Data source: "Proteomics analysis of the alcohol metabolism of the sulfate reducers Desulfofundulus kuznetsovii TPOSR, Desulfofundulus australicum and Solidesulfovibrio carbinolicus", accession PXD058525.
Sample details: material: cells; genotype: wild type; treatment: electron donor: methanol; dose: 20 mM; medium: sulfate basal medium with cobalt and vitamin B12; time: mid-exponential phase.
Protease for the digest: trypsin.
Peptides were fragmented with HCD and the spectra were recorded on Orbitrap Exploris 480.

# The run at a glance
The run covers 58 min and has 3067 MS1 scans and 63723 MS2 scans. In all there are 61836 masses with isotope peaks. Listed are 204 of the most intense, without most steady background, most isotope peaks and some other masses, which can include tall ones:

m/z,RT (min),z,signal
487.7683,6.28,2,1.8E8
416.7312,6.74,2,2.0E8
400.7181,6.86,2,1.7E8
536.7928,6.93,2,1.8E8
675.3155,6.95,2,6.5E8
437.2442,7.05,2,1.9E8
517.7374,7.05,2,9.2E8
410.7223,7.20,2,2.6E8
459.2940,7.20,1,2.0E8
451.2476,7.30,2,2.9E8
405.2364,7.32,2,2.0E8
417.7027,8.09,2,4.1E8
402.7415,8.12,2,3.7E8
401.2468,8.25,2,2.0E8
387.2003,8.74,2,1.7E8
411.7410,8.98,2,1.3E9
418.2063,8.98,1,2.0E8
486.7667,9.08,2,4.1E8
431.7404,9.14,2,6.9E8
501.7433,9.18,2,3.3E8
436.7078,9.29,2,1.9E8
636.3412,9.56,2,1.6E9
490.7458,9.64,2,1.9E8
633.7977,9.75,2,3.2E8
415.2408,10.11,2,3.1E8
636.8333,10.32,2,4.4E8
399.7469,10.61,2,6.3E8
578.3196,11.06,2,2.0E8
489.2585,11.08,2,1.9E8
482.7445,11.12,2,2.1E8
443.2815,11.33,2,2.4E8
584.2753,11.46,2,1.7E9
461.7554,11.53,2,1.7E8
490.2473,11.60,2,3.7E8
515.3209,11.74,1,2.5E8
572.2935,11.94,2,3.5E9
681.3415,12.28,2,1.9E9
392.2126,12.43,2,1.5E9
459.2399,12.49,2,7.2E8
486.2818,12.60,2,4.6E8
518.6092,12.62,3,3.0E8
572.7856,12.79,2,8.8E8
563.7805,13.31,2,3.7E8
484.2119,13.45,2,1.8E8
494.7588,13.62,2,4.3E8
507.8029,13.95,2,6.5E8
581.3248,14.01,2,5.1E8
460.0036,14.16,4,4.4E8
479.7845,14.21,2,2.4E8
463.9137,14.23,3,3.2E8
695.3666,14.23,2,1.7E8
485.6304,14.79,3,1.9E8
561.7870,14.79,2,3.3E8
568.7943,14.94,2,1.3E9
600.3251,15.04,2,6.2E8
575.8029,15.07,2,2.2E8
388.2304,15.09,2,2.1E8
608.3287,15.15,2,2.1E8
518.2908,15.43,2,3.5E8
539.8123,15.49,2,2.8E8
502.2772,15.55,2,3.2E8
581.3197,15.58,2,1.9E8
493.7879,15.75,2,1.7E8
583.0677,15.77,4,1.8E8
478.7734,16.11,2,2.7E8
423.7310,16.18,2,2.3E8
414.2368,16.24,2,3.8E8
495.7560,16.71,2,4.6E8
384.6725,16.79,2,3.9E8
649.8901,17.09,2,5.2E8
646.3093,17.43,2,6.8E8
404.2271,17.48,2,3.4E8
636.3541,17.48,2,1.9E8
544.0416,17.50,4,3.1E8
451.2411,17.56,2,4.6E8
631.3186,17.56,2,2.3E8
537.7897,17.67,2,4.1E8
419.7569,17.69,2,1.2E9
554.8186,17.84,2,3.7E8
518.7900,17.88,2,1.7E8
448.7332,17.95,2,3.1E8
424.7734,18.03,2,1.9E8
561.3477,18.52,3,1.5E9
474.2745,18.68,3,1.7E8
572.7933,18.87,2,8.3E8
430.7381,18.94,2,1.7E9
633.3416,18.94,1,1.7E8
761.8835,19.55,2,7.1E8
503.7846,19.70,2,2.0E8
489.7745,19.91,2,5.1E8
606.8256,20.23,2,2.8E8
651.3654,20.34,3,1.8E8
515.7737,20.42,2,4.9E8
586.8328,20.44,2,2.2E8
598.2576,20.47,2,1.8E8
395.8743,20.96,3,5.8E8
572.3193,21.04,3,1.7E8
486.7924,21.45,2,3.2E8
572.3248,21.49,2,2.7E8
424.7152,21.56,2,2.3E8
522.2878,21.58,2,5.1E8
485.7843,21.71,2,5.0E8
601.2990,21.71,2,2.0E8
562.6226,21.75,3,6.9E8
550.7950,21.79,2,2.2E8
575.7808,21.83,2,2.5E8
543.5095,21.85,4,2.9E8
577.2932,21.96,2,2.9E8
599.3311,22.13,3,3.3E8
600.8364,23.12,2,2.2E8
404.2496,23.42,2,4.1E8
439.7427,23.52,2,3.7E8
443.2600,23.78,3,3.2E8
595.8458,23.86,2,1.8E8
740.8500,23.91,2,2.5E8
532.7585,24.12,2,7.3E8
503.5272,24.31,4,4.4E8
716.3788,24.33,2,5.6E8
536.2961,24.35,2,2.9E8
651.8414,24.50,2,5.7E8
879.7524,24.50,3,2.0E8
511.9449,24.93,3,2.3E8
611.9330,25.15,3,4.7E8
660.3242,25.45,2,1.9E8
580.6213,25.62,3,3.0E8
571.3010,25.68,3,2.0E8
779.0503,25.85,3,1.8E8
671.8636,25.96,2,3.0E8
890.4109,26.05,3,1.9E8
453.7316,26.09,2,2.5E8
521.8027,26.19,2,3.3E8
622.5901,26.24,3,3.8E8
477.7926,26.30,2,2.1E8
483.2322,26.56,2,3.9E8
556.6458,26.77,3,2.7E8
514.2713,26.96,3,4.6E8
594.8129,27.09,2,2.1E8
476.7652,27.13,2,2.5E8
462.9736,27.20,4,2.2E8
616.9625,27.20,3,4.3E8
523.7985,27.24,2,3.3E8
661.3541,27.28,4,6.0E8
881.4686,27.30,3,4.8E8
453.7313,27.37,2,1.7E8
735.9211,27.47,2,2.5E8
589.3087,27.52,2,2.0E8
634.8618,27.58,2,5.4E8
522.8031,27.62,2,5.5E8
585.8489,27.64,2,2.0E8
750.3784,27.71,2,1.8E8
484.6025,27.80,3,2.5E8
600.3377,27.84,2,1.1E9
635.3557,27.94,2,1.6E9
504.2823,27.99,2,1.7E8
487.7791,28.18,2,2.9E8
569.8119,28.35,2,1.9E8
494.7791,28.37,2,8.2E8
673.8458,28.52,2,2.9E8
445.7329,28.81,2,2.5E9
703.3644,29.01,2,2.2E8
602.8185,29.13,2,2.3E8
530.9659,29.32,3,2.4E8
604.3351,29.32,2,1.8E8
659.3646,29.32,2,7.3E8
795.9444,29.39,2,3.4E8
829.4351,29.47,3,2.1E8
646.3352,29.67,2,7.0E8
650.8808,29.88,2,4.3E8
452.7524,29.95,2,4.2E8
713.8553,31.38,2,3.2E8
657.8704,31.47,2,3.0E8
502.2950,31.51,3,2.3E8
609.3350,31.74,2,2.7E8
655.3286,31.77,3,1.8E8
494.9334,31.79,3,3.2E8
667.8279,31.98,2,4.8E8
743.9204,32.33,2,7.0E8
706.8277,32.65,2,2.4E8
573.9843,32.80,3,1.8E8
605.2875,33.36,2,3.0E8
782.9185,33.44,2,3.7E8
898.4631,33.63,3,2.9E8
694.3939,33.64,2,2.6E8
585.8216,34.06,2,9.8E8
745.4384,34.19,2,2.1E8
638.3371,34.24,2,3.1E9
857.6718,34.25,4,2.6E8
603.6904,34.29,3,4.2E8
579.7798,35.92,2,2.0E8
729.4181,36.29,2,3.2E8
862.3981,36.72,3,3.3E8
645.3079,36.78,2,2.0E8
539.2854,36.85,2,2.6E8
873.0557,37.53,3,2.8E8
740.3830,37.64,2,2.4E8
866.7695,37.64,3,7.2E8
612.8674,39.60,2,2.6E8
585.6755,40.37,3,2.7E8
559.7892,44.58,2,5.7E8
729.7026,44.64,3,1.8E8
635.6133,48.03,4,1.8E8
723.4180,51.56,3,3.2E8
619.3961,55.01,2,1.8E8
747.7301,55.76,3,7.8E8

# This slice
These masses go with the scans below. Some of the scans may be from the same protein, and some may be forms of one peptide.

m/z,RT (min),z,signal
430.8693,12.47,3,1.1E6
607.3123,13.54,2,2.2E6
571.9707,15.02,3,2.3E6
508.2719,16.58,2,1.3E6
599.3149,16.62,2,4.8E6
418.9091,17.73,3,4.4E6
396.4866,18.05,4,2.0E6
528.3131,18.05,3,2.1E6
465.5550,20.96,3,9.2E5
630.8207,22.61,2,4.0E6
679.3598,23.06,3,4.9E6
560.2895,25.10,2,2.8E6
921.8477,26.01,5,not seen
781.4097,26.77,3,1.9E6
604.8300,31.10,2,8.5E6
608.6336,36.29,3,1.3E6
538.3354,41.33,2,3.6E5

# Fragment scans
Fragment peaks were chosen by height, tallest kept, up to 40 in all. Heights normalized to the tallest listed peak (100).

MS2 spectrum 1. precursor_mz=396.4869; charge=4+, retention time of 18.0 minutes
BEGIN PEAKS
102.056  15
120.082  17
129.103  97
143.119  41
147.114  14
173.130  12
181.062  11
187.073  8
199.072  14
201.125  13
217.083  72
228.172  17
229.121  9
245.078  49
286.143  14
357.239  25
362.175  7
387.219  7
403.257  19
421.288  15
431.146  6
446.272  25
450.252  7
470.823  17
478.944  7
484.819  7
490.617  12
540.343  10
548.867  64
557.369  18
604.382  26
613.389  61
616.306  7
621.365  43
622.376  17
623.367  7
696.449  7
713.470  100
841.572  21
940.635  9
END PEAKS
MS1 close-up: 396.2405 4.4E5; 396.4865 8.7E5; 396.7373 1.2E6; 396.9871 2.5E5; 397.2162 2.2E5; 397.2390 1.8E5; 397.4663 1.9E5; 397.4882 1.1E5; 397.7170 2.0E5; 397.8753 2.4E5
Top candidate: IDEEGVVKPLRVTK - secure
Interpreted peaks:
mz,ion
102.056,imm(E)
129.103,y1-H2O
147.114,y1
187.073,internal-EG
201.125,a2
217.083,internal-DE-CO
228.172,internal-VK
229.121,b2
245.078,internal-DE
286.143,internal-EGV
357.239,y6^2
421.288,y7^2
431.146,internal-DEEG
470.823,y8^2
490.617,y13^3
548.867,y10^2
604.382,y11-H2O^2
613.389,y11^2
696.449,y6-NH3
713.470,y6
841.572,y7
940.635,y8

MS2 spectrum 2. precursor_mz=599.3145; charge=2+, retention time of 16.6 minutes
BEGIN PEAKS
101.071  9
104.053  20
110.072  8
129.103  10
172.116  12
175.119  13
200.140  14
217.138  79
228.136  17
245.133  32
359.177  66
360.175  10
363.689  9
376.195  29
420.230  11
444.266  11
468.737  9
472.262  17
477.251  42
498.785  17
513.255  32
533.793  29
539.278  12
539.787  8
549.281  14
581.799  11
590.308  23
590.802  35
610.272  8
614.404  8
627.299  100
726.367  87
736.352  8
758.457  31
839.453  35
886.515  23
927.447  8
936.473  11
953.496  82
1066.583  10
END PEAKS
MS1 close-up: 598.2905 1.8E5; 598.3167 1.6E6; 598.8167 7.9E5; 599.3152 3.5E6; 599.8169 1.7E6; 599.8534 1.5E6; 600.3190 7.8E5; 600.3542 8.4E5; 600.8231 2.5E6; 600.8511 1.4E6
Top candidate: MLNLVNHGSGR - secure
Interpreted peaks:
mz,ion
104.053,imm(M)
110.072,imm(H)
175.119,y1
200.140,internal-LN-CO
217.138,a2
228.136,internal-LN
245.133,b2
359.177,b3
363.689,y7^2
376.195,y4
420.230,y8^2
444.266,a4
468.737,y9-NH3^2
472.262,b4
477.251,y9^2
513.255,y5
533.793,y10^2
590.308,parent-H2O^2
590.802,parent-NH3^2
610.272,y6-NH3
627.299,y6
726.367,y7
839.453,y8
936.473,y9-NH3
953.496,y9
1066.583,y10

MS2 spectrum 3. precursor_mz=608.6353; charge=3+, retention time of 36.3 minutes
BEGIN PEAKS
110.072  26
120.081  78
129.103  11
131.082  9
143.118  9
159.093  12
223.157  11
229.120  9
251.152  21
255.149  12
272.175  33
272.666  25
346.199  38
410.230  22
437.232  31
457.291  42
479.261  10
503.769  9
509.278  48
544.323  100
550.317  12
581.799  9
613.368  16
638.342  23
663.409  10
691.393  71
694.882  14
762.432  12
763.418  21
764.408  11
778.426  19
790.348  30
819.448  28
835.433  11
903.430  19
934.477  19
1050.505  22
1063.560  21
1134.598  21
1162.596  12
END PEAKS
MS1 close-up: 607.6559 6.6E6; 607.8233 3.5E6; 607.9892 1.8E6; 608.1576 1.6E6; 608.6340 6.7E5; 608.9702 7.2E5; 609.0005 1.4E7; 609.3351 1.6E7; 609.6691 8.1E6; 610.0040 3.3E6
Top candidate: GTGIMNSIFLGYEEHR - uncertain
Interpreted peaks:
mz,ion
110.072,imm(H)
120.081,imm(F)
131.082,a2
790.348,y6
903.430,y7
1050.505,y8
Likely interfering peptide: WLHLIDLDGAFSGKPR (3+, m/z 609.00): b3 437.232, y4 457.291, y5 544.323, b4 550.317, y6 691.393, b6 778.426, y8 819.448, y9 934.477, b9 1063.560, b10 1134.598

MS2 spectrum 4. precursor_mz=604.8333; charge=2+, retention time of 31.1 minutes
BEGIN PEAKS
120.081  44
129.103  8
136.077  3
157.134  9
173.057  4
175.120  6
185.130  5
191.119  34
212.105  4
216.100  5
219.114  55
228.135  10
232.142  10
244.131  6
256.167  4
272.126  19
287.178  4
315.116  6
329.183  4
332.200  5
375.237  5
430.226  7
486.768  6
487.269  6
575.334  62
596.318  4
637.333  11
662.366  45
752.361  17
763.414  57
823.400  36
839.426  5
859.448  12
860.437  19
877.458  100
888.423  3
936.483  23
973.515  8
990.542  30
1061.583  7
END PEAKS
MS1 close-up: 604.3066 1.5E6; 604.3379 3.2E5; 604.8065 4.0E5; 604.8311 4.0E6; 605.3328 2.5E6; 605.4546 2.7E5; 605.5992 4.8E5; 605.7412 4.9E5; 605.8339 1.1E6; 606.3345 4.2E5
Top candidate: FAINTSPFVGR - probable
Interpreted peaks:
mz,ion
120.081,imm(F)
157.134,internal-AI-CO
175.120,y1
185.130,internal-AI
191.119,a2
216.100,internal-NT
219.114,b2
228.135,internal-IN
232.142,y2
329.183,internal-INT
332.200,b3
430.226,y8-H2O^2
486.768,y9-H2O^2
487.269,y9-H2O^2 isotope
575.334,y5
596.318,parent-NH3^2
662.366,y6
763.414,y7
859.448,y8-H2O
860.437,b8-H2O
877.458,y8
973.515,y9-NH3
990.542,y9
1061.583,y10
Likely interfering peptide: DGVIADFDVTR (2+, m/z 604.31): b2 173.057, b3 272.126, y3 375.237, y5 637.333, y6 752.361, y7 823.400, y8 936.483

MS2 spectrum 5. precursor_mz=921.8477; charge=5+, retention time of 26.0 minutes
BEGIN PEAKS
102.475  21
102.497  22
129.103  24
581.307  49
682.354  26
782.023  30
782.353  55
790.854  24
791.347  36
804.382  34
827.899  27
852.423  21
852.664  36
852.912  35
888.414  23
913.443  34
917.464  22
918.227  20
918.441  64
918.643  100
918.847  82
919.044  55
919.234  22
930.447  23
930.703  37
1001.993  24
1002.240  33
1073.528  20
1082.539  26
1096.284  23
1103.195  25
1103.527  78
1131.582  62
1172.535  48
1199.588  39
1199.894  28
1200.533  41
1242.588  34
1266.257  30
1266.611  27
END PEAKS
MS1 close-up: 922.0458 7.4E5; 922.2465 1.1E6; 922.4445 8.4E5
Top candidate: no peptide assigned

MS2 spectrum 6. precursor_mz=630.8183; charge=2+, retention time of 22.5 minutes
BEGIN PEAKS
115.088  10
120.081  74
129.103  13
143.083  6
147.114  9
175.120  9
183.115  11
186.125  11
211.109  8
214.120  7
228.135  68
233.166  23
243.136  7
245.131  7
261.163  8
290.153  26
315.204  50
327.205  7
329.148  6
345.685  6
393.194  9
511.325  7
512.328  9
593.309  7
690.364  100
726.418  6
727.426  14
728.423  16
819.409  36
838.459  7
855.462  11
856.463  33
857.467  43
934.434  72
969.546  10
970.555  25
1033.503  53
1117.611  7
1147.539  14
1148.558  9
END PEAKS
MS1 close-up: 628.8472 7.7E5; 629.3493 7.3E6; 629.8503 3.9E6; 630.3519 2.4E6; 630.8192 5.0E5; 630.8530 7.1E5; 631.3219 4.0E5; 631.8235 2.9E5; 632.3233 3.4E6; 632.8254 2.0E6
Top candidate: INVDEPTVSMR - secure
Interpreted peaks:
mz,ion
175.120,y1
186.125,internal-NV-CO
211.109,b2-NH3
214.120,internal-NV
228.135,b2
327.205,b3
329.148,internal-NVD
345.685,y6^2
393.194,y3
593.309,y5
690.364,y6
819.409,y7
934.434,y8
1033.503,y9
1147.539,y10
Likely interfering peptide: AAFIETNPVPAK (2+, m/z 629.35): b2 143.083, y1 147.114, b3 290.153, y3 315.204, y5 511.325, y7 726.418, y8 855.462

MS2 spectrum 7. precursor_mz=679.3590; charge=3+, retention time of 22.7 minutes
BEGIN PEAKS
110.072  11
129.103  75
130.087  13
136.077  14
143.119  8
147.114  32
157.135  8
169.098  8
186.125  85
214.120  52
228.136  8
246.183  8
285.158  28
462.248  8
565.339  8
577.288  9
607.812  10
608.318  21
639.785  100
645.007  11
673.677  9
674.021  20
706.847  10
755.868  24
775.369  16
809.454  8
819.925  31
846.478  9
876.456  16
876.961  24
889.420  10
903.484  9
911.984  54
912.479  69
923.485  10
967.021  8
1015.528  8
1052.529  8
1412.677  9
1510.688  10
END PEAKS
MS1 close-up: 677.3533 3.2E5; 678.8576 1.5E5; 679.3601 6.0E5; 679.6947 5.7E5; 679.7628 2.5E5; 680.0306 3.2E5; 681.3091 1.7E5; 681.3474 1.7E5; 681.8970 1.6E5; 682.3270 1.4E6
Top candidate: NVAIKVEETEDKDAFTVK - secure
Interpreted peaks:
mz,ion
129.103,y1-H2O
130.087,y1-NH3
147.114,y1
186.125,a2
214.120,b2
246.183,y2
285.158,b3
462.248,y8^2
565.339,y5
577.288,y10^2
673.677,parent-NH3^3
755.868,y13^2
819.925,y14^2
876.456,y15^2
876.961,y15^2 isotope
911.984,y16^2
912.479,y16^2 isotope
923.485,y8
1052.529,y9

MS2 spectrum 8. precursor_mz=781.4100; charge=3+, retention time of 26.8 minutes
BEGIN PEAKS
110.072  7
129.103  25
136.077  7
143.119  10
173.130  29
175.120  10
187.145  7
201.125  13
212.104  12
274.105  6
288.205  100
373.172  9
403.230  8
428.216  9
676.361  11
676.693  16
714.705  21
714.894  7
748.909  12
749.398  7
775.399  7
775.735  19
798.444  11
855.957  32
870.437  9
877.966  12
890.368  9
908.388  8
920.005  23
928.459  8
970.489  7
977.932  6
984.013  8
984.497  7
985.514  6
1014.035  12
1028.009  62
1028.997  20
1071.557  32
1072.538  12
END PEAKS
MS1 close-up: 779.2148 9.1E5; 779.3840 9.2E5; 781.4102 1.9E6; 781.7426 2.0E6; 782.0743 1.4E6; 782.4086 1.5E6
Top candidate: SIDGMKDVVVFHSGRVPDDIR - secure
Interpreted peaks:
mz,ion
110.072,imm(H)
173.130,a2
175.120,y1
201.125,b2
288.205,y2
373.172,b4
403.230,y3
676.361,y18^3
676.693,y18^3 isotope
714.705,y19^3
748.909,y13^2
775.399,parent-H2O^3
775.735,parent-NH3^3
798.444,y14^2
855.957,y15^2
920.005,y16^2
928.459,b9-NH3
970.489,b18^2
985.514,y17^2
1014.035,y18^2
1028.009,b19^2
1071.557,y19^2

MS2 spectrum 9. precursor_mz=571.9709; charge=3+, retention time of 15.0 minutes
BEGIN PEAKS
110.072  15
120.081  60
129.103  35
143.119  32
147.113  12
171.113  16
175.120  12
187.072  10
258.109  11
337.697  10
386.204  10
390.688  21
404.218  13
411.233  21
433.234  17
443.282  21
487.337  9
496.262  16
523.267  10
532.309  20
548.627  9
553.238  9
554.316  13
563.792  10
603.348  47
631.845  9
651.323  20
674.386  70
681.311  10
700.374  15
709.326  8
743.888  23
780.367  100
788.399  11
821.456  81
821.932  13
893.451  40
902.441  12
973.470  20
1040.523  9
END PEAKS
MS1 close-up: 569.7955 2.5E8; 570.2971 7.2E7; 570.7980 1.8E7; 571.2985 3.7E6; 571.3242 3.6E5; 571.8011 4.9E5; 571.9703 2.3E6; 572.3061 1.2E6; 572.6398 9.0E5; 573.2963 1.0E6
Top candidate: AGVSHAQEIFAAKQEK - secure
Interpreted peaks:
mz,ion
110.072,imm(H)
120.081,imm(F)
129.103,y1-H2O
147.113,y1
258.109,internal-QE
337.697,y6^2
386.204,y3-H2O
390.688,b8^2
404.218,y3
411.233,y7^2
496.262,y13^3
523.267,b6
532.309,y4
603.348,y5
631.845,y11^2
651.323,b7
674.386,y6
700.374,y12^2
743.888,y13^2
780.367,b8
821.456,y7
821.932,y15^2
893.451,b9
1040.523,b10

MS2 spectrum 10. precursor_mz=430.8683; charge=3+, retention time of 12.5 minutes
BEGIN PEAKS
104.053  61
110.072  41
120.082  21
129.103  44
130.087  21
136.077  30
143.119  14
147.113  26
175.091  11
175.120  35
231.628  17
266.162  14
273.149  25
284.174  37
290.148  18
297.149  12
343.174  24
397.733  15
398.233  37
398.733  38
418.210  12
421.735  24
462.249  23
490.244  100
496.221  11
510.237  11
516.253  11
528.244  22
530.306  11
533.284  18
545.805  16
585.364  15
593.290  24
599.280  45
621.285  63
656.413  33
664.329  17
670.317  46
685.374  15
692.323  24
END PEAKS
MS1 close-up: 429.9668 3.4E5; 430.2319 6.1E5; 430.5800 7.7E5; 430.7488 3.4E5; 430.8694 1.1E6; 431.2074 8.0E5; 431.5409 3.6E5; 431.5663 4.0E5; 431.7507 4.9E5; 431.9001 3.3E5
Top candidate: ARDFMAAEDHK - secure
Interpreted peaks:
mz,ion
104.053,imm(M)
110.072,imm(H)
120.082,imm(F)
129.103,y1-H2O
130.087,y1-NH3
147.113,y1
266.162,y2-H2O
284.174,y2
343.174,b3
462.249,a4
490.244,b4
510.237,y4-H2O
528.244,y4
593.290,a5
599.280,y5
621.285,b5
664.329,a6
670.317,y6
692.323,b6

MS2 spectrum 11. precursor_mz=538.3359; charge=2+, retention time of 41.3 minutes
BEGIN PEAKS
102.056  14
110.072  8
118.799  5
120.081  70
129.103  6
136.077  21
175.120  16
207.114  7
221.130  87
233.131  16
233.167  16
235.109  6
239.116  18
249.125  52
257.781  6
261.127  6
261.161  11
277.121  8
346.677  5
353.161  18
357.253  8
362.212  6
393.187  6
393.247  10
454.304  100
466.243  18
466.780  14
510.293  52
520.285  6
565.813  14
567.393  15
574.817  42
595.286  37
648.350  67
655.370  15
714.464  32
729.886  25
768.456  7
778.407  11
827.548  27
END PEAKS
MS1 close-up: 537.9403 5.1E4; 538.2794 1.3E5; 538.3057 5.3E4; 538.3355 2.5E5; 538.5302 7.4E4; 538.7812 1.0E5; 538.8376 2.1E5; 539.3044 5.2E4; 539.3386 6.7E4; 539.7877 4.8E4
Top candidate: TFIFLPPLK - secure
Interpreted peaks:
mz,ion
120.081,imm(F)
129.103,y1-H2O
221.130,a2
233.167,internal-FI-CO
249.125,b2
261.161,internal-FI
357.253,y3
362.212,b3
454.304,y4
567.393,y5
714.464,y6
827.548,y7

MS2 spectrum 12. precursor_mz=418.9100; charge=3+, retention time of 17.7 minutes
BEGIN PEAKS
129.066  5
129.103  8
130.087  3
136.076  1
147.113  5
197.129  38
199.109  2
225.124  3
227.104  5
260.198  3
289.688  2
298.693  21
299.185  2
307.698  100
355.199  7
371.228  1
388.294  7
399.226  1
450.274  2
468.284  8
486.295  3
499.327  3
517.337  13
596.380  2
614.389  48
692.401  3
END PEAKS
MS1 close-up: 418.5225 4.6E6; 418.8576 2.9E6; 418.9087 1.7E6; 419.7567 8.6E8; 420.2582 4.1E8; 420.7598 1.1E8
Top candidate: IDEEGVVKPLR - uncertain
Interpreted peaks: no ion series assigned

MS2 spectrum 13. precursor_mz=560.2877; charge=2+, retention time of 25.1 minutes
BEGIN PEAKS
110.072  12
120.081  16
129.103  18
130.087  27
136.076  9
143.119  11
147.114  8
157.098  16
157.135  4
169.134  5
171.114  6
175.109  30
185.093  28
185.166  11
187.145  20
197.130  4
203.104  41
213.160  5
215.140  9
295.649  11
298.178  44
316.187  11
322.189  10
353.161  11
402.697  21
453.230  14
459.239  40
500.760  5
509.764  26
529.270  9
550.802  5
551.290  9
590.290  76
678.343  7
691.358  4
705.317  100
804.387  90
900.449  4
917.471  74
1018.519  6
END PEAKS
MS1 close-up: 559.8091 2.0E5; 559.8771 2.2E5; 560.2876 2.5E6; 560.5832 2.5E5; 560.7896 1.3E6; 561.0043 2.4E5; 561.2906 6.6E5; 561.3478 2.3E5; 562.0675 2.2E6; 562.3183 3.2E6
Top candidate: TTLVDHMFR - secure
Interpreted peaks:
mz,ion
110.072,imm(H)
120.081,imm(F)
175.109,a2
185.093,b2-H2O
185.166,internal-LV-CO
187.145,internal-TL-CO
197.130,internal-TL-H2O
203.104,b2
213.160,internal-LV
215.140,internal-TL
295.649,y4^2
298.178,b3-H2O
316.187,b3
322.189,y2
353.161,y5^2
402.697,y6^2
453.230,y3
459.239,y7^2
500.760,y8-H2O^2
509.764,y8^2
590.290,y4
705.317,y5
804.387,y6
900.449,y7-NH3
917.471,y7
1018.519,y8

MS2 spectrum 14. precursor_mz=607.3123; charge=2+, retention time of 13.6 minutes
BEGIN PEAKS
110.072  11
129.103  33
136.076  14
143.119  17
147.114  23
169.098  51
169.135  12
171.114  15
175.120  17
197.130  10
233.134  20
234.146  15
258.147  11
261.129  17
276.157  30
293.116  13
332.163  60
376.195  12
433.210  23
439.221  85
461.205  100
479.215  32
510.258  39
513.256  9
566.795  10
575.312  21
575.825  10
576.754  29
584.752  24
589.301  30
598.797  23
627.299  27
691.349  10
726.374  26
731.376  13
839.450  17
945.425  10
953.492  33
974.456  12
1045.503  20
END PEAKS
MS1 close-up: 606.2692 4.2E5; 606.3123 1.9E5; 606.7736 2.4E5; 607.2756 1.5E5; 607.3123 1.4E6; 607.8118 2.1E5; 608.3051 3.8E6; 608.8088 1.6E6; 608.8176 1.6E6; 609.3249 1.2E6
Compared with scan 2, this peptide measures about 16.00 Da heavier. Recurring here: scan 2's y1, y4, y5, y6, y7, y8 and y9. Shifted by that mass: that scan's b2 to 261.129.
Top candidate: M[Oxidation]LNLVNHGSGR - secure
Interpreted peaks:
mz,ion
110.072,imm(H)
175.120,y1
197.130,b2-CH4SO
233.134,a2
261.129,b2
376.195,y4
439.221,b8-H2O^2
513.256,y5
575.312,parent-CH4SO^2
598.797,parent-NH3^2
627.299,y6
726.374,y7
839.450,y8
953.492,y9

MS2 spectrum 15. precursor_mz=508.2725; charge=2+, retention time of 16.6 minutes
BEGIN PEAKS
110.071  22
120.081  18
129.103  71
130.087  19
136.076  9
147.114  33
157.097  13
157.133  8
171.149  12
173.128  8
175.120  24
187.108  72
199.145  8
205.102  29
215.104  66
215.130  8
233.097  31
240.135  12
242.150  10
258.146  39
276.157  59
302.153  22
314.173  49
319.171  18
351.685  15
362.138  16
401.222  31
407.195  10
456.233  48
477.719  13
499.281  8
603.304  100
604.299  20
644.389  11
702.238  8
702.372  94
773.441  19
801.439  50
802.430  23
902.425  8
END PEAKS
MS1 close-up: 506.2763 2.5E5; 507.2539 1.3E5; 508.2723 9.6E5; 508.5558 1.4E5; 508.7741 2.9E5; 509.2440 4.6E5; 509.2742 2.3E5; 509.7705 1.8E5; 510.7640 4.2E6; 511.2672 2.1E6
Top candidate: DVVVFHSGR - secure
Interpreted peaks:
mz,ion
110.071,imm(H)
120.081,imm(F)
171.149,internal-VV-CO
175.120,y1
187.108,a2
199.145,internal-VV
215.104,b2
302.153,y5^2
314.173,b3
319.171,y3
351.685,y6^2
401.222,y7^2
456.233,y4
603.304,y5
702.372,y6
801.439,y7

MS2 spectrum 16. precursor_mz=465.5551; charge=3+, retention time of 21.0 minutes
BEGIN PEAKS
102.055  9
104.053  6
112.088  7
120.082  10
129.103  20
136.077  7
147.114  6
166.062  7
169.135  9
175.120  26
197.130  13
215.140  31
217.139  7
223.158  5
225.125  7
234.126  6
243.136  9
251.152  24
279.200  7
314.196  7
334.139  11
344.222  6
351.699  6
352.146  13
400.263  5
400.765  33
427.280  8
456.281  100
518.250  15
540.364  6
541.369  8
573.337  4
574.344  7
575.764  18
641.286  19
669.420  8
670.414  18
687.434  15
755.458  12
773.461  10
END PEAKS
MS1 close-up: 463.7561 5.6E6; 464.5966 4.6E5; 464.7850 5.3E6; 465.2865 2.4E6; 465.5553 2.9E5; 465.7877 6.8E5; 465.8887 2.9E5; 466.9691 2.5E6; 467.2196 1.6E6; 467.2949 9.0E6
Top candidate: IMDSMDLERER - secure
Interpreted peaks:
mz,ion
102.055,imm(E)
104.053,imm(M)
112.088,imm(R-NH3)
175.120,y1
217.139,a2
351.699,y5^2
518.250,y8^2
575.764,y9^2
641.286,y10^2

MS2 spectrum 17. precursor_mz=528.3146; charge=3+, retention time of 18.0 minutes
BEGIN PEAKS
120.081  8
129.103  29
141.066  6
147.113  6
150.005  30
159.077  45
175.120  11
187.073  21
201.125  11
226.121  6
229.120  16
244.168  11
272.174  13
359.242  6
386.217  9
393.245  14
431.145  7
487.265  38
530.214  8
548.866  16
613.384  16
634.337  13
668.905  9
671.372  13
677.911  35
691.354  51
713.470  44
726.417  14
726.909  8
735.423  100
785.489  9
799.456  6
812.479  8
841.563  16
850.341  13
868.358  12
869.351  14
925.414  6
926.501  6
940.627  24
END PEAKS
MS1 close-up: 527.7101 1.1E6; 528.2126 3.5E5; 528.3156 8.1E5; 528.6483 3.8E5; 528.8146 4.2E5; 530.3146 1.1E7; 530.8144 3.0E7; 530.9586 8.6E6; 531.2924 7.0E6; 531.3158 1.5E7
The same neutral mass as scan 1, in a different charge state and at about the same time. Recurring here: that scan's b2, y1, y6, y7, y8, y10^2 and y11^2.
Top candidate: IDEEGVVKPLRVTK - secure
Interpreted peaks:
mz,ion
129.103,y1-H2O
147.113,y1
159.077,internal-EG-CO
187.073,internal-EG
201.125,a2
229.120,b2
431.145,internal-DEEG
548.866,y10^2
613.384,y11^2
668.905,y12-H2O^2
677.911,y12^2
713.470,y6
726.417,y13-H2O^2
726.909,y13-NH3^2
735.423,y13^2
841.563,y7
940.627,y8

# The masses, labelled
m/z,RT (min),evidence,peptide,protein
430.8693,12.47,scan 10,ARDFMAAEDHK,Uncharacterized protein (A0A4P6HHK8)
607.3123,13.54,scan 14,M[Oxidation]LNLVNHGSGR,typA
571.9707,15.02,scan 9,AGVSHAQEIFAAKQEK,Uncharacterized protein (A0A4P6HHK8)
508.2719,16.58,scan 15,DVVVFHSGR,nrfH
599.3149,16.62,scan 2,MLNLVNHGSGR,typA
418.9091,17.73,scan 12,IDEEGVVKPLR (uncertain),"typA, if the peptide is right"
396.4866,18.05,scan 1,IDEEGVVKPLRVTK,typA
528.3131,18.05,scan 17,IDEEGVVKPLRVTK,typA
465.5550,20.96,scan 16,IMDSMDLERER,typA
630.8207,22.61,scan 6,INVDEPTVSMR,typA
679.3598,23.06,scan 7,NVAIKVEETEDKDAFTVK,typA
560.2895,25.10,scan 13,TTLVDHMFR,typA
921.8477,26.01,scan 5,unlabelled,-
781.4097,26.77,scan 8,SIDGMKDVVVFHSGRVPDDIR,nrfH
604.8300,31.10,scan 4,FAINTSPFVGR,typA
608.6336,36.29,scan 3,GTGIMNSIFLGYEEHR (uncertain),"typA, if the peptide is right"
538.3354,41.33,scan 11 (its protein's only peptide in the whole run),TFIFLPPLK,Glycosyltransferase (A0A4P6HKH7) (rests on one peptide)

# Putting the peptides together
- Scans 1, 2, 4, 6, 7, 13, 14, 16 and 17: 7 peptides of Large ribosomal subunit assembly factor BipA (typA, A0A4P6HLH3, Solidesulfovibrio carbinolicus). These scans cover residues 24-32, 47-57, 245-258, 305-326, 347-364 and 431-441 of its 612 residues. Scans 3 and 12 may belong here too.
- Scans 8 and 15: 2 peptides of Cytochrome c nitrite reductase small subunit (nrfH, A0A4P6HNN9, Solidesulfovibrio carbinolicus). These scans cover residues 85-105 of its 153 residues.
- Scans 9 and 10: 2 peptides of Uncharacterized protein (C3Y92_02960, A0A4P6HHK8, Solidesulfovibrio carbinolicus). These scans cover residues 35-61 of its 82 residues.